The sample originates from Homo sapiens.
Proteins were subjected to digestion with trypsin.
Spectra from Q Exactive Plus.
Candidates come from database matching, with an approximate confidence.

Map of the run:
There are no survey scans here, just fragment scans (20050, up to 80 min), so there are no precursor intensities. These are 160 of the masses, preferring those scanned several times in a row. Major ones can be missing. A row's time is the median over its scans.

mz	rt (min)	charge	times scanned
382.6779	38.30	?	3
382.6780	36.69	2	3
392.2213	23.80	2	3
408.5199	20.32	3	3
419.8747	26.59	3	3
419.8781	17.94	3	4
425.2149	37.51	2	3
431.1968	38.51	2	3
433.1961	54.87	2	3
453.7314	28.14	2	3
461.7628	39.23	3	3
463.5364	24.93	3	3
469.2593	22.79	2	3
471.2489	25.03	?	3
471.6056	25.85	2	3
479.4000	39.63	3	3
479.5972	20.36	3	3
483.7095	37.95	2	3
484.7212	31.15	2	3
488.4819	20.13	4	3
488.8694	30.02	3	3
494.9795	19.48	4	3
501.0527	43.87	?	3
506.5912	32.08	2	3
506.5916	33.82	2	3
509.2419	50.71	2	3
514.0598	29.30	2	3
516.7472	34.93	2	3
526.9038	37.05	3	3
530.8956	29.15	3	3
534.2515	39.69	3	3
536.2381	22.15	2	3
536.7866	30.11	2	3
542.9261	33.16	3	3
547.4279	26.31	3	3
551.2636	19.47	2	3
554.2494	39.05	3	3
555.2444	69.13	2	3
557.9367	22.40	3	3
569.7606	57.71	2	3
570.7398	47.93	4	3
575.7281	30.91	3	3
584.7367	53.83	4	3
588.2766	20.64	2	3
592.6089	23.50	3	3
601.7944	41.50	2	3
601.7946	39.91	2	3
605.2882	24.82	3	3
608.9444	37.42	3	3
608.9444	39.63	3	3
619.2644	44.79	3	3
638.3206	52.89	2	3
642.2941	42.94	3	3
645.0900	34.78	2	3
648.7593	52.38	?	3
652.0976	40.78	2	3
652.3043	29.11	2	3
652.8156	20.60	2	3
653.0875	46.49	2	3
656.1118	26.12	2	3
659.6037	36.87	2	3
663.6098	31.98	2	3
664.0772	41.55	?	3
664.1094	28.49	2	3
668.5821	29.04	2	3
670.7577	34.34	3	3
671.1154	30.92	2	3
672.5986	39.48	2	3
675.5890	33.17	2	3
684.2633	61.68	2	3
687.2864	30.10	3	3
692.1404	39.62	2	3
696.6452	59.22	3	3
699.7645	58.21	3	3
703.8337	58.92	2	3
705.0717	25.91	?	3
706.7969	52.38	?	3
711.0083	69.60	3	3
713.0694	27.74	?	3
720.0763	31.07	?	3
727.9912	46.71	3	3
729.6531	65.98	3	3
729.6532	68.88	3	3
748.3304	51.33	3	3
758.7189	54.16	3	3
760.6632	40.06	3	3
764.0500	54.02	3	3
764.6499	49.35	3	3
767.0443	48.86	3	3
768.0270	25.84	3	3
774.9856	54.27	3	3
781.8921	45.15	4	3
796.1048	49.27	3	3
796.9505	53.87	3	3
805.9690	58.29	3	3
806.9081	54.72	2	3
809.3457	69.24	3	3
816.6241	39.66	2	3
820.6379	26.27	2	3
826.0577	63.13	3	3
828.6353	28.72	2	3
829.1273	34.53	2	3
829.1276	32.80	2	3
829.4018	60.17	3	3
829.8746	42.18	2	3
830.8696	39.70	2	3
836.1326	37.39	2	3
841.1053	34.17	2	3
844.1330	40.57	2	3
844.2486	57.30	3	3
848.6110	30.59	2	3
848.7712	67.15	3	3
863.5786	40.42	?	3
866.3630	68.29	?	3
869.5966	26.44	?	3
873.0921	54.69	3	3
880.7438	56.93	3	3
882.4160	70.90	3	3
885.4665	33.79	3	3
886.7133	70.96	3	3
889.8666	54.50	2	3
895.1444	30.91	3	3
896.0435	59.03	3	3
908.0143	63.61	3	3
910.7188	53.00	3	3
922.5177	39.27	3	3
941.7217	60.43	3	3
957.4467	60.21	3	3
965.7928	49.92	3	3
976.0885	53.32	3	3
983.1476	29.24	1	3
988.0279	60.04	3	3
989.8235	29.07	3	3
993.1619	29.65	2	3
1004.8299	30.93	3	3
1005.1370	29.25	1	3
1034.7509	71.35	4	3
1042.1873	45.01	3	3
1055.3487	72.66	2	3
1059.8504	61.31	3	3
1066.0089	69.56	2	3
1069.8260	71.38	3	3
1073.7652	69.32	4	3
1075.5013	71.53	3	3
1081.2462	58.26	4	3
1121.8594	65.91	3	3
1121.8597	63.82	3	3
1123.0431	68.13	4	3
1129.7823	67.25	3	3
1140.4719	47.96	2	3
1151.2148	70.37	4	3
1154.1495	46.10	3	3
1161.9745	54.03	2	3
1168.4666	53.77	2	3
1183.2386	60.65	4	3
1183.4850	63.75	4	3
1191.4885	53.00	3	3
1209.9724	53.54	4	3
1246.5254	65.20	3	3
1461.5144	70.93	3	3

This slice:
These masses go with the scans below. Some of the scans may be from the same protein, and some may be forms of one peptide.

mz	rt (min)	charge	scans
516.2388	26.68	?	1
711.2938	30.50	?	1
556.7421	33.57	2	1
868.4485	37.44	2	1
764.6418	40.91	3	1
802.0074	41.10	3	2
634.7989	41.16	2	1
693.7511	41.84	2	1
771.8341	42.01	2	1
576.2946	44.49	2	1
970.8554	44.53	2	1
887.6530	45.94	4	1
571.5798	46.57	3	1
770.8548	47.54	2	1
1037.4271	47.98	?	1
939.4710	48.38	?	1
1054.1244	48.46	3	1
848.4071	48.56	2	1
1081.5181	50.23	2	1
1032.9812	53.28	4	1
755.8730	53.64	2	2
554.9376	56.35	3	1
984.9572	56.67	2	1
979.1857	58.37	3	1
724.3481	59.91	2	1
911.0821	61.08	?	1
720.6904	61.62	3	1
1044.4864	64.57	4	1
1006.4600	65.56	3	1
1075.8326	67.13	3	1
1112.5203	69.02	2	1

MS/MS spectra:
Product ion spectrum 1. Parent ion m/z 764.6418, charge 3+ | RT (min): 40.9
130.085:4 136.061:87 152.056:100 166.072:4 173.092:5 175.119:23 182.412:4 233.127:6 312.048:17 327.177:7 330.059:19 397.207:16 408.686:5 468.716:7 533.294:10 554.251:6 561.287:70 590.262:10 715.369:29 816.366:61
Peptide: [Acetyl]-AGRPHPYDGNSS[Phospho]DPENWDR (0.50) or [Acetyl]-AGRPHPYDGNS[Phospho]SDPENWDR (0.35)
Source protein: BTB/POZ domain-containing protein 10 (BTBD10, Q9BSF8)
Ions assigned for the leading candidate: 175.119 -> y1 | 327.177 -> b3 | 408.686 -> y6^2+ | 468.716 -> b8^2+ | 533.294 -> a5 | 554.251 -> b10^2+ | 561.287 -> b5 | 590.262 -> y4 | 816.366 -> y6

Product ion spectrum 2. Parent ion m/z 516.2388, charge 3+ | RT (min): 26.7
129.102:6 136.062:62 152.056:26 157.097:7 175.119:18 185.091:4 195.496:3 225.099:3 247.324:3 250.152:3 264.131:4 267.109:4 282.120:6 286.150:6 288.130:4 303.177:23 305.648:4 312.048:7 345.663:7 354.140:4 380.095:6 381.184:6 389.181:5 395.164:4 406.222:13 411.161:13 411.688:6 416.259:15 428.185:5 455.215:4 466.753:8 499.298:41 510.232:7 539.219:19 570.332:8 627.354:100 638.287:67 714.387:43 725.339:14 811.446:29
Peptide: VGSHEQPSGAT[Phospho]LQR (0.99)
Source protein: Protein MTSS 2 (MTSS2, Q765P7)
Ions assigned: 129.102 -> a2 | 157.097 -> b2 | 175.119 -> y1 | 185.091 -> int(PS) | 225.099 -> int(SH) | 250.152 -> y4-H3PO4^2+ | 267.109 -> int(HE) | 282.120 -> int(GSH) | 286.150 -> y2-NH3 | 303.177 -> y2 | 354.140 -> int(SHE) | 381.184 -> b4 | 395.164 -> int(HEQ) | 406.222 -> y8-H3PO4^2+ | 411.161 -> int(GSHE) | 411.688 -> b8^2+ | 416.259 -> y3 | 455.215 -> y8^2+ | 499.298 -> y4-H3PO4 | 510.232 -> b5 | 570.332 -> y5-H3PO4 | 627.354 -> y6-H3PO4 | 638.287 -> b6 | 714.387 -> y7-H3PO4 | 725.339 -> y6 | 811.446 -> y8-H3PO4

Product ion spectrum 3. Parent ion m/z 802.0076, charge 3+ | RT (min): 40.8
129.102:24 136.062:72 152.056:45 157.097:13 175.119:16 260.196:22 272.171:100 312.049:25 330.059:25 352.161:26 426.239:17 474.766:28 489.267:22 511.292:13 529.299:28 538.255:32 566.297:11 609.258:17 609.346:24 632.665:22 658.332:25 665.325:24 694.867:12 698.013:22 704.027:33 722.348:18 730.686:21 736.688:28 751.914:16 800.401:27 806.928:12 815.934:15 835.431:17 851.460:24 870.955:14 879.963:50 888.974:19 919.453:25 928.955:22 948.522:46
Peptide: VDHGAEIITQS[Phospho]PGRSS[Phospho]VAS[Phospho]PR (0.45) or VDHGAEIITQS[Phospho]PGRS[Phospho]SVAS[Phospho]PR (0.35)
Source protein: Microtubule-associated protein 2 (MAP2, P11137), if the peptide is right
Ions assigned for the leading candidate: 175.119 -> y1 | 272.171 -> y2 | 352.161 -> b3 | 538.255 -> y10-H3PO4^2+ | 609.258 -> b6 | 722.348 -> b7 | 835.431 -> b8

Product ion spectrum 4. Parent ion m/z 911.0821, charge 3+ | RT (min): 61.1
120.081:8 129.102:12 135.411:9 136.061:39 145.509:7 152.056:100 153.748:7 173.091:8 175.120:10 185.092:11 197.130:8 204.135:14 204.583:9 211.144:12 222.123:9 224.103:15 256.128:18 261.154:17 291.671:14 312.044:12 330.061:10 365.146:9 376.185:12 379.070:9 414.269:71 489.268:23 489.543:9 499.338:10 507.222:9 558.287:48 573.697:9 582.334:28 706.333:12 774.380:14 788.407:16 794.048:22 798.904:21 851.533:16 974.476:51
Peptide: TGNAYLTAELST[Phospho]PDGSVADGEILDNK (0.25) or TGNAYLTAELSTPDGS[Phospho]VADGEILDNK (0.15) or TGNAYLTAELS[Phospho]TPDGSVADGEILDNK (0.10) or TGNAYLT[Phospho]AELSTPDGSVADGEILDNK (0.05)
Source protein: Tripartite motif-containing protein 2 (TRIM2, Q9C040), if the peptide is right
Ions assigned for the leading candidate: 129.102 -> y1-H2O | 261.154 -> y2 | 376.185 -> y3 | 489.268 -> y4 | 507.222 -> b5 | 706.333 -> y14-H2O^2+ | 774.380 -> b8-H2O | 788.407 -> y7 | 974.476 -> y9

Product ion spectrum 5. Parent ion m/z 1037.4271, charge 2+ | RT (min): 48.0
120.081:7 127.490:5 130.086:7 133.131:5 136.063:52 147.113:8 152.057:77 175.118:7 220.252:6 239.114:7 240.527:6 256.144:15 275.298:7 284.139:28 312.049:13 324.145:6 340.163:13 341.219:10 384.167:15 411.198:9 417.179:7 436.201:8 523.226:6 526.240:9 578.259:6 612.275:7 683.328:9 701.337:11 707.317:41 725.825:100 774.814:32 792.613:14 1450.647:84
Peptide: GGGAPWPGGAQTYS[Phospho]PSSTC[Carbamidomethyl]R (0.80) or GGGAPWPGGAQT[Phospho]YSPSSTC[Carbamidomethyl]R (0.05)
Source protein: Protein MTSS 2 (MTSS2, Q765P7)
Ions assigned for the leading candidate: 175.118 -> y1 | 256.144 -> int(PW-CO) | 284.139 -> int(PW) | 340.163 -> b5 | 411.198 -> int(PGGAQ) | 436.201 -> y3 | 523.226 -> y4 | 526.240 -> b6 | 707.317 -> y6 | 725.825 -> y14-H3PO4^2+ | 774.814 -> y14^2+ | 1450.647 -> y14-H3PO4

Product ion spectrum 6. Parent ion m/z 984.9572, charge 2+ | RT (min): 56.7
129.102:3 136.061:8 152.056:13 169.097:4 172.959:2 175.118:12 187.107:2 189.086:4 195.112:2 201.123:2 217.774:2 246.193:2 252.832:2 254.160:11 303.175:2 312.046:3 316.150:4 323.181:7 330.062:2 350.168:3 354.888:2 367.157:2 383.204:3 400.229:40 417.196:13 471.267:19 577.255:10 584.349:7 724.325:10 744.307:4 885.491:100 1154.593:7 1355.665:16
Peptide: TSLDVSNS[Phospho]AEPGFLAPGAR (0.95)
Source protein: Neuron navigator 1 (NAV1, Q8NEY1)
Ions assigned: 169.097 -> int(AP) | 175.118 -> y1 | 187.107 -> int(VS) | 189.086 -> b2 | 201.123 -> int(SL) | 303.175 -> y3 | 316.150 -> int(SLD) | 383.204 -> y4-NH3 | 400.229 -> y4 | 417.196 -> b4 | 471.267 -> y5 | 584.349 -> y6 | 885.491 -> y9 | 1154.593 -> y12-H3PO4 | 1355.665 -> y14-H3PO4

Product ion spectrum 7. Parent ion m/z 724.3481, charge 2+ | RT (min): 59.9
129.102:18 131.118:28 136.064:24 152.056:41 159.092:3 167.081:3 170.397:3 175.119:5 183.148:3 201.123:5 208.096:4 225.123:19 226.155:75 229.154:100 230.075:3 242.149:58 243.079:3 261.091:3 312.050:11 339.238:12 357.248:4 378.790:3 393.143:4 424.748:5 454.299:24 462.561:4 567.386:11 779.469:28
Peptide: LQMES[Phospho]PDLPKPL (0.99)
Source protein: Cyclin-dependent kinase 18 (CDK18, Q07002)
Ions assigned: 225.123 -> b2-NH3 | 226.155 -> int(PK) | 229.154 -> y2 | 242.149 -> b2 | 243.079 -> int(ME-H2O) | 261.091 -> int(ME) | 339.238 -> y3-H2O | 357.248 -> y3 | 424.748 -> y8-H3PO4^2+ | 454.299 -> y4 | 567.386 -> y5 | 779.469 -> y7

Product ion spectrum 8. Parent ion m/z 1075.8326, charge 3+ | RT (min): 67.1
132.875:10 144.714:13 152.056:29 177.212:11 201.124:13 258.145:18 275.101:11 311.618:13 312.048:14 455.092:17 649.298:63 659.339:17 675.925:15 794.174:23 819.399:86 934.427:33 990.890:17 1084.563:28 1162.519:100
Peptide: SLGLALTHSFGPSLADTDLS[Phospho]PMDGISTC[Carbamidomethyl]GPK (0.45) or SLGLALTHSFGPS[Phospho]LADTDLSPMDGISTC[Carbamidomethyl]GPK (0.10)
Source protein: Neuron navigator 1 (NAV1, Q8NEY1), if the peptide is right
Ions assigned for the leading candidate: 201.124 -> b2 | 258.145 -> b3 | 649.298 -> y6 | 819.399 -> y8 | 934.427 -> y9 | 1084.563 -> b11 | 1162.519 -> y11

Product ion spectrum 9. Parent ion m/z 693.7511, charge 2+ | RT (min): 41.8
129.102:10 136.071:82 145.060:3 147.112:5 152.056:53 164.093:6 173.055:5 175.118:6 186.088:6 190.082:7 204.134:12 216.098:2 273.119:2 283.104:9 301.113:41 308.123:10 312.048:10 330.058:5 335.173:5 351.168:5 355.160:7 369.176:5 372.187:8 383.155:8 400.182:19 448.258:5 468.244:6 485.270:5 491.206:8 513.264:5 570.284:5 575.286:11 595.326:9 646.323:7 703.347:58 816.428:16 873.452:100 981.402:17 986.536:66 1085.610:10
Peptide: SGYM[Oxidation]S[Phospho]DSDLMGK (0.70) or SGYM[Oxidation]SDS[Phospho]DLMGK (0.15)
Source protein: Neuron navigator 1 (NAV1, Q8NEY1)
Ions assigned for the leading candidate: 129.102 -> y1-H2O | 145.060 -> b2 | 147.112 -> y1 | 204.134 -> y2 | 308.123 -> b3 | 335.173 -> y3 | 448.258 -> y4 | 491.206 -> y9-H3PO4^2+ | 981.402 -> y9-H3PO4

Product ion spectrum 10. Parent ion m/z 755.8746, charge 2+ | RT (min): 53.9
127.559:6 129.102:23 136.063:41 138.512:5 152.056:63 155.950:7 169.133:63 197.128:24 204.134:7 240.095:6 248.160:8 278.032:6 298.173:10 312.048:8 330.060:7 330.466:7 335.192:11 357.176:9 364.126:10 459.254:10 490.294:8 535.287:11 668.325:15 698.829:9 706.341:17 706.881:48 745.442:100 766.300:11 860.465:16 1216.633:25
Peptide: PVS[Phospho]SSIDPSLLSTK (0.60) or PVSS[Phospho]SIDPSLLSTK (0.15) or PVSSS[Phospho]IDPSLLSTK (0.15)
Source protein: Neuron navigator 1 (NAV1, Q8NEY1)
Ions assigned for the leading candidate: 129.102 -> y1-H2O | 169.133 -> a2 | 197.128 -> b2 | 248.160 -> y2 | 335.192 -> y3 | 364.126 -> b3 | 668.325 -> b7-H3PO4 | 698.829 -> y13-NH3^2+ | 706.881 -> p-H3PO4^2+ | 745.442 -> y7 | 766.300 -> b7 | 860.465 -> y8 | 1216.633 -> y12-H3PO4

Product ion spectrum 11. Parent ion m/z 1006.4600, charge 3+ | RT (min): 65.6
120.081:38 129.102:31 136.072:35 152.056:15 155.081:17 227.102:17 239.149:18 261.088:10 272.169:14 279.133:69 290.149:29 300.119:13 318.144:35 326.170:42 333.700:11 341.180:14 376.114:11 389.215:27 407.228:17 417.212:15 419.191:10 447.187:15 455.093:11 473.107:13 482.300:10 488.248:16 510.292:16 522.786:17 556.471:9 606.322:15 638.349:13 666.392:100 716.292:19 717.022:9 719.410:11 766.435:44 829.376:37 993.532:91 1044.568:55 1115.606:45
Peptide: MEDPGSVLSTAC[Carbamidomethyl]GT[Phospho]PGYVAPEVLAQKPY (0.65) or MEDPGSVLSTAC[Carbamidomethyl]GTPGY[Phospho]VAPEVLAQKPY (0.10) or MEDPGSVLS[Phospho]TAC[Carbamidomethyl]GTPGYVAPEVLAQKPY (0.05)
Source protein: Calcium/calmodulin-dependent protein kinase type 1 (CAMK1, Q14012)
Ions assigned for the leading candidate: 261.088 -> b2 | 279.133 -> y2 | 318.144 -> int(PGY) | 326.170 -> int(PEV) | 341.180 -> int(PGSV) | 376.114 -> b3 | 389.215 -> y3-H2O | 407.228 -> y3 | 417.212 -> int(PGYV) | 488.248 -> int(PGYVA) | 510.292 -> int(PEVLA) | 522.786 -> y9^2+ | 606.322 -> y5 | 638.349 -> int(PEVLAQ) | 716.292 -> b7 | 719.410 -> y6 | 829.376 -> b8 | 1044.568 -> y9 | 1115.606 -> y10

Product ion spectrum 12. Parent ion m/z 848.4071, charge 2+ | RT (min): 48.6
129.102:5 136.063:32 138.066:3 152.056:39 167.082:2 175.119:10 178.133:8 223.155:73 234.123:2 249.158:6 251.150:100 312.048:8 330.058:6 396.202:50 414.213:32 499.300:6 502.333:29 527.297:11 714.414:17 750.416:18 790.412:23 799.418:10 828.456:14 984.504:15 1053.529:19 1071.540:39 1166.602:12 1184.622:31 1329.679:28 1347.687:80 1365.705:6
Peptide: HLYISSS[Phospho]NPDLITR (0.60) or HLYISS[Phospho]SNPDLITR (0.35)
Source protein: Tyrosine-protein phosphatase non-receptor type 21 (PTPN21, Q16825)
Ions assigned for the leading candidate: 175.119 -> y1 | 223.155 -> a2 | 251.150 -> b2 | 396.202 -> b3-H2O | 414.213 -> b3 | 499.300 -> a4 | 502.333 -> y4 | 527.297 -> b4 | 714.414 -> y6 | 799.418 -> p-H3PO4^2+ | 828.456 -> y7 | 984.504 -> y9-H3PO4 | 1071.540 -> y10-H3PO4 | 1184.622 -> y11-H3PO4 | 1347.687 -> y12-H3PO4

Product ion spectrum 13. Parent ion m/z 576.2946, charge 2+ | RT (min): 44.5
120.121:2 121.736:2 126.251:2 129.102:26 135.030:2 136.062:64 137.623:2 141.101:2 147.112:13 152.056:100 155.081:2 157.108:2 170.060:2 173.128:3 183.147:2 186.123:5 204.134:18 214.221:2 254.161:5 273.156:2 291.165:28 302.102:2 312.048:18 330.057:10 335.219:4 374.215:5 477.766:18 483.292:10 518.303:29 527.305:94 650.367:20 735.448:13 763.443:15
Peptide: RPVS[Phospho]DLLSGK (0.99)
Source protein: Tyrosine-protein phosphatase non-receptor type 21 (PTPN21, Q16825)
Ions assigned: 129.102 -> y1-H2O | 147.112 -> y1 | 186.123 -> y2-H2O | 204.134 -> y2 | 254.161 -> b2 | 273.156 -> y3-H2O | 291.165 -> y3 | 335.219 -> b3-H2O | 527.305 -> p-H3PO4^2+ | 650.367 -> b6-H3PO4 | 763.443 -> b7-H3PO4

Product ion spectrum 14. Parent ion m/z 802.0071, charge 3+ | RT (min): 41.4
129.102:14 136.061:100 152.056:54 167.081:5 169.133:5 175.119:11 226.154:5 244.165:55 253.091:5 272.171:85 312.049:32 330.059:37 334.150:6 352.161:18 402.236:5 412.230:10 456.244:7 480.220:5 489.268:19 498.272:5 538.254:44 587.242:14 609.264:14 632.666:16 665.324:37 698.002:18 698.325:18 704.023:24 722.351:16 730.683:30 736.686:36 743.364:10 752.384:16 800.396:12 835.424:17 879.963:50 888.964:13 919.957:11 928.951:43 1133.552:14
Peptide: VDHGAEIITQS[Phospho]PGRSS[Phospho]VAS[Phospho]PR (0.35) or VDHGAEIITQS[Phospho]PGRS[Phospho]SVAS[Phospho]PR (0.35) or VDHGAEIITQS[Phospho]PGRS[Phospho]S[Phospho]VASPR (0.10)
Source protein: Microtubule-associated protein 2 (MAP2, P11137)
Ions assigned for the leading candidate: 175.119 -> y1 | 272.171 -> y2 | 334.150 -> b3-H2O | 352.161 -> b3 | 412.230 -> y4-H3PO4 | 480.220 -> b5 | 538.254 -> y10-H3PO4^2+ | 587.242 -> y10^2+ | 609.264 -> b6 | 722.351 -> b7 | 835.424 -> b8 | 1133.552 -> b11-H3PO4

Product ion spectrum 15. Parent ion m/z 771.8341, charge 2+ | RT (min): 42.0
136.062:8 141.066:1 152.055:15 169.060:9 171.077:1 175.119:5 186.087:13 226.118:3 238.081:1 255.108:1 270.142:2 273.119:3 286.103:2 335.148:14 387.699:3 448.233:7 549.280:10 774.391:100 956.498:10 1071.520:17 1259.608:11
Peptide: GQSTDS[Phospho]LPQTIC[Carbamidomethyl]R (0.99)
Source protein: FERM domain-containing protein 6 (FRMD6, Q96NE9)
Ions assigned: 169.060 -> b2-NH3 | 175.119 -> y1 | 186.087 -> b2 | 226.118 -> int(PQ) | 255.108 -> b3-H2O | 273.119 -> b3 | 335.148 -> y2 | 387.699 -> y6^2+ | 448.233 -> y3 | 549.280 -> y4 | 774.391 -> y6 | 956.498 -> y8-H3PO4 | 1071.520 -> y9-H3PO4 | 1259.608 -> y11-H3PO4

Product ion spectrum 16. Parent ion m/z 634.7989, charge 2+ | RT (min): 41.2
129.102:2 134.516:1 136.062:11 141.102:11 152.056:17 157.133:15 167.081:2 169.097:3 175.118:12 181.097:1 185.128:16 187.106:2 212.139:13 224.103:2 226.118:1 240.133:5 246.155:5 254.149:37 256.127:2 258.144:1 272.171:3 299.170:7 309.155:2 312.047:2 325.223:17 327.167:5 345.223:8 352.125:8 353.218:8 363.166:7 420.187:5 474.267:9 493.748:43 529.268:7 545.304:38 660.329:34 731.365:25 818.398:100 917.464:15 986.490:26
Peptide: LAS[Phospho]VSADAEVAR (0.99)
Source protein: Microtubule-associated protein 2 (MAP2, P11137)
Ions assigned: 157.133 -> a2 | 169.097 -> int(VS-H2O) | 175.118 -> y1 | 185.128 -> b2 | 187.106 -> int(VS) | 240.133 -> int(VSA-H2O) | 246.155 -> y2 | 254.149 -> b3-H3PO4 | 258.144 -> int(VSA) | 345.223 -> y3 | 352.125 -> b3 | 353.218 -> b4-H3PO4 | 474.267 -> y4 | 493.748 -> y10-H3PO4^2+ | 529.268 -> y11-H3PO4^2+ | 545.304 -> y5 | 660.329 -> y6 | 731.365 -> y7 | 818.398 -> y8 | 917.464 -> y9 | 986.490 -> y10-H3PO4

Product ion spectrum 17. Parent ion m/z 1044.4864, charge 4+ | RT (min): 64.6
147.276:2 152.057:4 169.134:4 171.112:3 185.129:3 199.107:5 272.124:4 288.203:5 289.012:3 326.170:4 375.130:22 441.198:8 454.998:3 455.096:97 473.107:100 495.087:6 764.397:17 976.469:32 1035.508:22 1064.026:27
Peptide: LAEAPS[Phospho]PAPTPSPTPVEDLGPQTSTSPGRLS[Phospho]PDFAEELR (0.10) or LAEAPSPAPTPS[Phospho]PTPVEDLGPQTSTSPGRLS[Phospho]PDFAEELR (0.10) or LAEAPS[Phospho]PAPTPSPTPVEDLGPQTSTS[Phospho]PGRLSPDFAEELR (0.05) or LAEAPSPAPTPS[Phospho]PTPVEDLGPQTSTS[Phospho]PGRLSPDFAEELR (0.05)
Source protein: a variant or close relative of Protein scribble homolog (SCRIB, Q14160), if the peptide is right
Ions assigned for the leading candidate: 185.129 -> b2 | 272.124 -> int(AEA) | 288.203 -> y2 | 326.170 -> int(PVE) | 441.198 -> int(PVED) | 764.397 -> y6 | 976.469 -> y8 | 1035.508 -> y19-H3PO4^2+ | 1064.026 -> y20-H3PO4^2+

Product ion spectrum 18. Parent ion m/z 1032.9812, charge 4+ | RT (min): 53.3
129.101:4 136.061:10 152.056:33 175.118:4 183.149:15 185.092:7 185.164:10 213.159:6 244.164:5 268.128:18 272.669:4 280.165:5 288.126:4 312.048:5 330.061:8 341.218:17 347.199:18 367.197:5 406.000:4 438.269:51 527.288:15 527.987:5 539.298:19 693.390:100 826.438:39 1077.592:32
Peptide: VLPSISLS[Phospho]PGPQPPKS[Phospho]PGPHSEEEDEAEPSTVPGTPPPK (0.20) or VLPS[Phospho]ISLSPGPQPPKS[Phospho]PGPHSEEEDEAEPSTVPGTPPPK (0.05) or VLPSIS[Phospho]LSPGPQPPKS[Phospho]PGPHSEEEDEAEPSTVPGTPPPK (0.05) or VLPSISLS[Phospho]PGPQPPKSPGPHS[Phospho]EEEDEAEPSTVPGTPPPK (0.05)
Source protein: Cell cycle checkpoint control protein RAD9A (RAD9A, Q99638), if the peptide is right
Ions assigned for the leading candidate: 129.101 -> y1-H2O | 185.092 -> int(PS) | 185.164 -> a2 | 213.159 -> b2 | 244.164 -> y2 | 341.218 -> y3 | 347.199 -> y7^2+ | 438.269 -> y4 | 539.298 -> y11^2+ | 693.390 -> y7 | 1077.592 -> y11

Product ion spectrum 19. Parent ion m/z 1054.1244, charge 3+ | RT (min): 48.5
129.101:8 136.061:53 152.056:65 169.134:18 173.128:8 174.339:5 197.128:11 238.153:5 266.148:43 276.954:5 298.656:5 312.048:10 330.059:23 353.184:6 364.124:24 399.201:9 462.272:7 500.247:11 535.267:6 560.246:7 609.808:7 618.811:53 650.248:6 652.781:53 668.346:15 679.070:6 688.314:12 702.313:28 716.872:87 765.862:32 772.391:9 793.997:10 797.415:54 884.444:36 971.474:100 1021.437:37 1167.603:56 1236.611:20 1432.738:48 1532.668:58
Peptide: S[Phospho]LGYHGSSYSPEGVEPVS[Phospho]PVSSPSLTHDK (0.45) or SLGYHGSSYS[Phospho]PEGVEPVS[Phospho]PVSSPSLTHDK (0.20) or SLGYHGS[Phospho]SYSPEGVEPVS[Phospho]PVSSPSLTHDK (0.15) or SLGYHGSS[Phospho]YSPEGVEPVS[Phospho]PVSSPSLTHDK (0.05)
Source protein: Nuclear receptor corepressor 2 (NCOR2, Q9Y618)
Ions assigned for the leading candidate: 129.101 -> y1-H2O | 169.134 -> int(PV-CO) | 197.128 -> int(PV) | 298.656 -> y5-NH3^2+ | 364.124 -> int(PVS[Phospho]) | 399.201 -> y3 | 500.247 -> y4 | 560.246 -> int(PVS[Phospho]PV) | 618.811 -> y12-H3PO4^2+ | 652.781 -> b13-H3PO4^2+ | 668.346 -> y13-H3PO4^2+ | 702.313 -> b14-H3PO4^2+ | 716.872 -> y14-H3PO4^2+ | 765.862 -> y14^2+ | 797.415 -> y7 | 884.444 -> y8 | 971.474 -> y9 | 1021.437 -> b10-H3PO4 | 1167.603 -> y11 | 1236.611 -> y12-H3PO4 | 1432.738 -> y14-H3PO4 | 1532.668 -> b15-H3PO4

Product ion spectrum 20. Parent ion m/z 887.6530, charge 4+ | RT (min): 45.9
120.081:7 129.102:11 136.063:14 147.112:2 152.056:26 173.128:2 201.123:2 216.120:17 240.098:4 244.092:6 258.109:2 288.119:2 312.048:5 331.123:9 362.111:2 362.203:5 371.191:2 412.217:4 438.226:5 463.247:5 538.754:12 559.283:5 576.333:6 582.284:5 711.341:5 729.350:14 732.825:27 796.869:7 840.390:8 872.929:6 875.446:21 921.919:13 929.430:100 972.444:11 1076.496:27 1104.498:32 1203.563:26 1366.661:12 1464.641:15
Peptide: LSSVSSHDSGFVSQDATYSKPPS[Phospho]PMPSDITSQK (0.90)
Source protein: Protein MTSS 2 (MTSS2, Q765P7)
Ions assigned: 120.081 -> imm(F) | 129.102 -> y1-H2O | 147.112 -> y1 | 173.128 -> a2 | 201.123 -> b2 | 244.092 -> int(QD) | 288.119 -> int(DAT) | 331.123 -> int(SQD) | 362.111 -> int(PPS[Phospho]) | 362.203 -> y3 | 438.226 -> y8^2+ | 463.247 -> y4 | 576.333 -> y5 | 732.825 -> y13^2+ | 796.869 -> y14^2+ | 840.390 -> y15^2+ | 872.929 -> y16-H3PO4^2+ | 875.446 -> y8 | 921.919 -> y16^2+ | 972.444 -> y17^2+ | 1076.496 -> a11 | 1104.498 -> b11 | 1203.563 -> b12 | 1366.661 -> y13-H3PO4 | 1464.641 -> y13

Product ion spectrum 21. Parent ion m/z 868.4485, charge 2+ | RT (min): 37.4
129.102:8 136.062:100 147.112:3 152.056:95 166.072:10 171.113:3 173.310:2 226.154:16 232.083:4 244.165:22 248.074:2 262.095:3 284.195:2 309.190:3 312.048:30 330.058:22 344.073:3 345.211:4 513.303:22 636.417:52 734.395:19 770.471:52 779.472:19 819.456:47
Peptide: VAIIRT[Phospho]PPKS[Phospho]PATPK (0.99)
Source protein: Microtubule-associated protein 2 (MAP2, P11137)
Ions assigned: 129.102 -> y1-H2O | 147.112 -> y1 | 171.113 -> b2 | 226.154 -> y2-H2O | 244.165 -> y2 | 284.195 -> b3 | 345.211 -> y3 | 513.303 -> y5 | 636.417 -> b6-H3PO4 | 734.395 -> b6 | 819.456 -> p-H3PO4^2+

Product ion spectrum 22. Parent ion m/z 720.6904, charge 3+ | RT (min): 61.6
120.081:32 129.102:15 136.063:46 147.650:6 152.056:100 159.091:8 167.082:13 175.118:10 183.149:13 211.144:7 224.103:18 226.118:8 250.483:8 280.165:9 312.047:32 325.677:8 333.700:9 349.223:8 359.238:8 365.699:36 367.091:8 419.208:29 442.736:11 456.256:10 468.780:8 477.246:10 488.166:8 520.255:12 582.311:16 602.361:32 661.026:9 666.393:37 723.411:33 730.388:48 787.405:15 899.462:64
Peptide: KDEWGLVAPIS[Phospho]PGPLTPM[Oxidation]R (0.90)
Source protein: Microtubule-associated protein 2 (MAP2, P11137)
Ions assigned: 159.091 -> imm(W) | 175.118 -> y1 | 226.118 -> b2-H2O | 333.700 -> y6-CH4SO^2+ | 365.699 -> y6^2+ | 419.208 -> y3 | 442.736 -> y8^2+ | 456.256 -> y4-CH4SO | 477.246 -> y9-H3PO4^2+ | 520.255 -> y4 | 582.311 -> y11-H3PO4^2+ | 666.393 -> y6-CH4SO | 723.411 -> y7-CH4SO | 730.388 -> y6 | 787.405 -> y7 | 899.462 -> b8

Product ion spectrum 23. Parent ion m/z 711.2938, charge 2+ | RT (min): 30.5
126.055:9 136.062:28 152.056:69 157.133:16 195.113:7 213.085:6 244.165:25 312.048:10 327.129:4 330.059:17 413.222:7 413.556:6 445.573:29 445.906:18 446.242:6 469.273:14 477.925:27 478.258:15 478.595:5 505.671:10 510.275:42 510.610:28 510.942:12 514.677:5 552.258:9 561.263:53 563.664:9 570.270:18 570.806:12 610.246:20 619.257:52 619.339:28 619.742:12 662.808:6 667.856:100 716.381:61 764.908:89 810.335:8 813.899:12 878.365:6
Peptide: KAAS[Phospho]LT[Phospho]EDRDR (0.60)
Source protein: Eukaryotic translation initiation factor 4 gamma 1 (EIF4G1, Q04637), if the peptide is right
Ions assigned: 446.242 -> y3 | 561.263 -> y4 | 878.365 -> b8-H3PO4

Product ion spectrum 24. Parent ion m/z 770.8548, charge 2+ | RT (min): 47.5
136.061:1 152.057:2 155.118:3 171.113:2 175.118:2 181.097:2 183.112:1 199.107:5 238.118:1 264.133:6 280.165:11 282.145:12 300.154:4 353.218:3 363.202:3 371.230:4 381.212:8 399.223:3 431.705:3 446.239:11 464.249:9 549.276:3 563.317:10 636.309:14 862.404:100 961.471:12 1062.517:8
Peptide: S[Phospho]LPTTVPESPNYR (0.95)
Source protein: La-related protein 1 (LARP1, Q6PKG0)
Ions assigned: 171.113 -> int(PT-CO) | 175.118 -> y1 | 181.097 -> int(PT-H2O) | 183.112 -> b2-H3PO4 | 199.107 -> int(PT) | 280.165 -> b3-H3PO4 | 282.145 -> int(PTT-H2O) | 300.154 -> int(PTT) | 381.212 -> b4-H3PO4 | 399.223 -> int(PTTV) | 431.705 -> y7^2+ | 549.276 -> y4 | 636.309 -> y5 | 862.404 -> y7 | 961.471 -> y8 | 1062.517 -> y9

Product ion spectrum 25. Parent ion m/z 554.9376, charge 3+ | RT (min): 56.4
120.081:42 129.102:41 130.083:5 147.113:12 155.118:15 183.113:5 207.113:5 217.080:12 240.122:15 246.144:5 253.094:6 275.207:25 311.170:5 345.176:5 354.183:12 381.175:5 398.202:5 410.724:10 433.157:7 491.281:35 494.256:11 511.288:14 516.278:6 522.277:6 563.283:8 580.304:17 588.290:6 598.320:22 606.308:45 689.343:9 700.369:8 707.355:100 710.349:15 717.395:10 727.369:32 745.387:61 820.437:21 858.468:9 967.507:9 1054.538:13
Peptide: S[Phospho]LTNLSFLTDSEKK (0.95)
Source protein: Neuron navigator 1 (NAV1, Q8NEY1)
Ions assigned: 120.081 -> imm(F) | 129.102 -> y1-H2O | 147.113 -> y1 | 183.113 -> b2-H3PO4 | 217.080 -> int(TD) | 246.144 -> y4^2+ | 253.094 -> a2 | 275.207 -> y2 | 345.176 -> y6-H2O^2+ | 354.183 -> y6^2+ | 398.202 -> b4-H3PO4 | 410.724 -> y7^2+ | 433.157 -> int(TDSE) | 491.281 -> y4 | 511.288 -> b5-H3PO4 | 522.277 -> p-H3PO4^3+ | 598.320 -> b6-H3PO4 | 606.308 -> y5 | 689.343 -> y6-H2O | 707.355 -> y6 | 745.387 -> b7-H3PO4 | 820.437 -> y7 | 858.468 -> b8-H3PO4 | 967.507 -> y8 | 1054.538 -> y9

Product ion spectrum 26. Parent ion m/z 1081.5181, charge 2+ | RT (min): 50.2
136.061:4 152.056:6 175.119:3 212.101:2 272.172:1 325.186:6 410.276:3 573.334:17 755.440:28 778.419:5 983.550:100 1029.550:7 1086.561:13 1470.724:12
Peptide: LPNLSS[Phospho]PSAEGPPGPPSGPAPR (0.65) or LPNLS[Phospho]SPSAEGPPGPPSGPAPR (0.20)
Source protein: Target of Myb1 membrane trafficking protein (TOM1, O60784)
Ions assigned for the leading candidate: 175.119 -> y1 | 272.172 -> y2 | 325.186 -> b3 | 778.419 -> y8 | 1029.550 -> y11 | 1086.561 -> y12 | 1470.724 -> y16

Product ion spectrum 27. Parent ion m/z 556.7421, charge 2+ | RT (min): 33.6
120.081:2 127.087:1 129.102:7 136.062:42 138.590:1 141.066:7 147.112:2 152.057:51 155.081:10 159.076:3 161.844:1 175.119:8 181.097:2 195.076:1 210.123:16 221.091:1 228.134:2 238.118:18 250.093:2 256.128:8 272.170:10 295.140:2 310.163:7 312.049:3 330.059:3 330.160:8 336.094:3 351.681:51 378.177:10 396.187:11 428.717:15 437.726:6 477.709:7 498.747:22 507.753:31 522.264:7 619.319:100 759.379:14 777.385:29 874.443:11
Peptide: GT[Phospho]PGTPSYPR (0.85) or GTPGT[Phospho]PSYPR (0.15)
Source protein: Microtubule-associated protein 2 (MAP2, P11137)
Ions assigned for the leading candidate: 127.087 -> int(PG-CO) | 141.066 -> b2-H3PO4 | 155.081 -> int(PG) | 159.076 -> int(GT) | 175.119 -> y1 | 238.118 -> b3-H3PO4 | 256.128 -> int(PGT) | 272.170 -> y2 | 295.140 -> b4-H3PO4 | 310.163 -> y5^2+ | 336.094 -> b3 | 351.681 -> y6-H2O^2+ | 396.187 -> b5-H3PO4 | 428.717 -> y8-H2O^2+ | 437.726 -> y8^2+ | 507.753 -> p-H3PO4^2+ | 522.264 -> y4 | 619.319 -> y5 | 759.379 -> y7-H2O | 777.385 -> y7 | 874.443 -> y8

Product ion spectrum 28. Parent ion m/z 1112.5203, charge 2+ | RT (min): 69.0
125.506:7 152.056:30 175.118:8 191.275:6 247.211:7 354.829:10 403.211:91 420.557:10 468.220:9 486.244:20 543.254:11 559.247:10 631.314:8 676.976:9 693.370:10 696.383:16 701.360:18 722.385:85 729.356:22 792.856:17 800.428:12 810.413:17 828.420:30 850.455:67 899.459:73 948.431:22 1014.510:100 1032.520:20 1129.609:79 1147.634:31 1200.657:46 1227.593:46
Peptide: KDEWGLVAPIS[Phospho]PGPLT[Phospho]PMR (0.99)
Source protein: Microtubule-associated protein 2 (MAP2, P11137)
Ions assigned: 175.118 -> y1 | 403.211 -> y3 | 486.244 -> y4-H3PO4 | 559.247 -> b4 | 696.383 -> y6-H3PO4 | 701.360 -> a6 | 729.356 -> b6 | 800.428 -> a7 | 810.413 -> b7-H2O | 828.420 -> b7 | 850.455 -> y8-H3PO4 | 899.459 -> b8 | 948.431 -> y8 | 1227.593 -> y11-H3PO4

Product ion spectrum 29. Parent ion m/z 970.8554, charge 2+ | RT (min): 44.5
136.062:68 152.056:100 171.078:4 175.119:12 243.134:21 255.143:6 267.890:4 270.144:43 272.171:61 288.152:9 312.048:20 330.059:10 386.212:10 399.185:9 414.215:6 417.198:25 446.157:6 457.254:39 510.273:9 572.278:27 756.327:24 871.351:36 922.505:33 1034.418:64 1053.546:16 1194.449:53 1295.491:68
Peptide: SSLEMTC[Carbamidomethyl]YDS[Phospho]DDANPR (0.99)
Source protein: Neuron navigator 1 (NAV1, Q8NEY1)
Ions assigned: 175.119 -> y1 | 243.134 -> int(LE) | 255.143 -> y2-NH3 | 270.144 -> b3-H2O | 272.171 -> y2 | 288.152 -> b3 | 386.212 -> y3 | 399.185 -> b4-H2O | 417.198 -> b4 | 457.254 -> y4 | 572.278 -> y5 | 756.327 -> y7-H3PO4 | 871.351 -> y8-H3PO4 | 1034.418 -> y9-H3PO4 | 1194.449 -> y10-H3PO4 | 1295.491 -> y11-H3PO4

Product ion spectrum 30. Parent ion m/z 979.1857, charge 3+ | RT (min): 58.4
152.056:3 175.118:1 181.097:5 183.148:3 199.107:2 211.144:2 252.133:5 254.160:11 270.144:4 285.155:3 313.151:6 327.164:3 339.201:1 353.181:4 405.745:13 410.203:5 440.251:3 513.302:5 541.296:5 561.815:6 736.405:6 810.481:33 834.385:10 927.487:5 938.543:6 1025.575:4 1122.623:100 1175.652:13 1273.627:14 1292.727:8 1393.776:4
Peptide: RPAS[Phospho]TAGLPTAGLPTATGLPSGAPPGVATIR (0.60) or RPAST[Phospho]AGLPTAGLPTATGLPSGAPPGVATIR (0.30)
Source protein: Protein MTSS 2 (MTSS2, Q765P7)
Ions assigned for the leading candidate: 175.118 -> y1 | 181.097 -> int(PT-H2O) | 183.148 -> int(LP-CO) | 199.107 -> int(PT) | 211.144 -> int(LP) | 252.133 -> int(PPG) | 254.160 -> b2 | 270.144 -> int(PTA) | 313.151 -> int(PSGA) | 327.164 -> int(PTAG) | 339.201 -> int(AGLP) | 405.745 -> y8^2+ | 410.203 -> int(PSGAP) | 440.251 -> int(PTAGL) | 541.296 -> int(PTATGL) | 561.815 -> y12^2+ | 736.405 -> b8-H3PO4 | 810.481 -> y8 | 834.385 -> b8 | 938.543 -> y10 | 1025.575 -> y11 | 1122.623 -> y12 | 1175.652 -> b13-H3PO4 | 1273.627 -> b13 | 1292.727 -> y14 | 1393.776 -> y15

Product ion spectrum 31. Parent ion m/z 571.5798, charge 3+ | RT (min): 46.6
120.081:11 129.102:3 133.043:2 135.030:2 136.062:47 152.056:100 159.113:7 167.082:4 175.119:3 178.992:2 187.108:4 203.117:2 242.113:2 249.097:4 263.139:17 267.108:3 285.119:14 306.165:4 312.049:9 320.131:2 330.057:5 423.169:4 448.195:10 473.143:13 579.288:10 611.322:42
Peptide: EHAQLPS[Phospho]PAAAHC[Carbamidomethyl]PF (0.85)
Source protein: Tyrosine-protein phosphatase non-receptor type 21 (PTPN21, Q16825)
Ions assigned: 120.081 -> imm(F) | 133.043 -> imm(C(cam)) | 249.097 -> b2-H2O | 263.139 -> y2 | 267.108 -> b2 | 320.131 -> b3-H2O | 423.169 -> y3 | 448.195 -> b4-H2O | 579.288 -> b5

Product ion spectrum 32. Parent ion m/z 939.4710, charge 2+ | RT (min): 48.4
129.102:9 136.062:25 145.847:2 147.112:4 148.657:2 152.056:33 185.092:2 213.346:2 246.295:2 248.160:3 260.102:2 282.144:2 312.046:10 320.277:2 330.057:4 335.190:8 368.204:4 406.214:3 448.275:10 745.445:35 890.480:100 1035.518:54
Peptide: GGPRPVSSS[Phospho]IDPSLLSTK (0.35) or GGPRPVS[Phospho]SSIDPSLLSTK (0.30) or GGPRPVSS[Phospho]SIDPSLLSTK (0.25)
Source protein: Neuron navigator 1 (NAV1, Q8NEY1)
Ions assigned for the leading candidate: 129.102 -> y1-H2O | 147.112 -> y1 | 185.092 -> int(PS) | 248.160 -> y2 | 335.190 -> y3 | 368.204 -> b4 | 448.275 -> y4 | 745.445 -> y7 | 890.480 -> p-H3PO4^2+ | 1035.518 -> b11-H3PO4

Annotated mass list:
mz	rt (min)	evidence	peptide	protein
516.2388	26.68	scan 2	VGSHEQPSGAT[Phospho]LQR	MTSS2
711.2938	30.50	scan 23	KAAS[Phospho]LT[Phospho]EDRDR (uncertain)	EIF4G1, if the peptide is right
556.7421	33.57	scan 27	GT[Phospho]PGTPSYPR (site uncertain)	MAP2
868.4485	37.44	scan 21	VAIIRT[Phospho]PPKS[Phospho]PATPK	MAP2
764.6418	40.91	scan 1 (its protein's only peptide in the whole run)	[Acetyl]-AGRPHPYDGNSS[Phospho]DPENWDR (site uncertain)	BTBD10 (rests on one peptide)
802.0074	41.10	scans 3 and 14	VDHGAEIITQS[Phospho]PGRSS[Phospho]VAS[Phospho]PR (only a guess)	MAP2, if the peptide is right
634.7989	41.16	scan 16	LAS[Phospho]VSADAEVAR	MAP2
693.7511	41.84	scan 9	SGYM[Oxidation]S[Phospho]DSDLMGK (site uncertain)	NAV1
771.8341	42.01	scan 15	GQSTDS[Phospho]LPQTIC[Carbamidomethyl]R	FRMD6
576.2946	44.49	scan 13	RPVS[Phospho]DLLSGK	PTPN21
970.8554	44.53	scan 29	SSLEMTC[Carbamidomethyl]YDS[Phospho]DDANPR	NAV1
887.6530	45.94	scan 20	LSSVSSHDSGFVSQDATYSKPPS[Phospho]PMPSDITSQK	MTSS2
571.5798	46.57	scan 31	EHAQLPS[Phospho]PAAAHC[Carbamidomethyl]PF	PTPN21
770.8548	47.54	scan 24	S[Phospho]LPTTVPESPNYR	LARP1
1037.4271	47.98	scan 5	GGGAPWPGGAQTYS[Phospho]PSSTC[Carbamidomethyl]R (site uncertain)	MTSS2
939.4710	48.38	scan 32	GGPRPVSSS[Phospho]IDPSLLSTK (site uncertain)	NAV1
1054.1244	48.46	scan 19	S[Phospho]LGYHGSSYSPEGVEPVS[Phospho]PVSSPSLTHDK (site uncertain)	NCOR2
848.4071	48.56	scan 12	HLYISSS[Phospho]NPDLITR (site uncertain)	PTPN21
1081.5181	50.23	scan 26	LPNLSS[Phospho]PSAEGPPGPPSGPAPR (site uncertain)	TOM1
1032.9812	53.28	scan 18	VLPSISLS[Phospho]PGPQPPKS[Phospho]PGPHSEEEDEAEPSTVPGTPPPK (only a guess)	RAD9A, if the peptide is right
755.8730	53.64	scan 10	PVS[Phospho]SSIDPSLLSTK (site uncertain)	NAV1
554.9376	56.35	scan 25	S[Phospho]LTNLSFLTDSEKK	NAV1
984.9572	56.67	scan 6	TSLDVSNS[Phospho]AEPGFLAPGAR	NAV1
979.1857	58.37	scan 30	RPAS[Phospho]TAGLPTAGLPTATGLPSGAPPGVATIR (site uncertain)	MTSS2
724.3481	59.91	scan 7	LQMES[Phospho]PDLPKPL	CDK18
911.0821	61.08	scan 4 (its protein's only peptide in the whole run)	TGNAYLTAELST[Phospho]PDGSVADGEILDNK (only a guess)	TRIM2, if the peptide is right (rests on one peptide)
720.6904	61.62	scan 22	KDEWGLVAPIS[Phospho]PGPLTPM[Oxidation]R	MAP2
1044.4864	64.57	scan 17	LAEAPS[Phospho]PAPTPSPTPVEDLGPQTSTSPGRLS[Phospho]PDFAEELR (only a guess)	a variant or close relative of SCRIB, if the peptide is right
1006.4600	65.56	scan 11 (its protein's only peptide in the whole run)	MEDPGSVLSTAC[Carbamidomethyl]GT[Phospho]PGYVAPEVLAQKPY (site uncertain)	CAMK1 (rests on one peptide)
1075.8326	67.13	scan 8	SLGLALTHSFGPSLADTDLS[Phospho]PMDGISTC[Carbamidomethyl]GPK (only a guess)	NAV1, if the peptide is right
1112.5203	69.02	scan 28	KDEWGLVAPIS[Phospho]PGPLT[Phospho]PMR	MAP2

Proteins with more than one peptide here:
- Scans 2, 5, 20 and 30: 4 peptides of Protein MTSS 2 (MTSS2, Q765P7). These scans cover residues 287-306, 320-352, 381-394 and 535-565 of its 747 residues.
- Scans 6, 9, 10, 25, 29 and 32: 6 peptides of Neuron navigator 1 (NAV1, Q8NEY1). These scans cover residues 90-103, 287-302, 387-398, 647-665 and 689-706 of its 1877 residues. Scan 8 may belong here too.
- Scans 12, 13 and 31: 3 peptides of Tyrosine-protein phosphatase non-receptor type 21 (PTPN21, Q16825). These scans cover residues 498-512, 584-597 and 817-826 of its 1174 residues.
- Scans 14, 16, 21, 22, 27 and 28: 5 peptides of Microtubule-associated protein 2 (MAP2, P11137). These scans cover residues 275-293, 819-830, 1615-1624, 1644-1658 and 1772-1792 of its 1827 residues. Scan 3 may belong here too.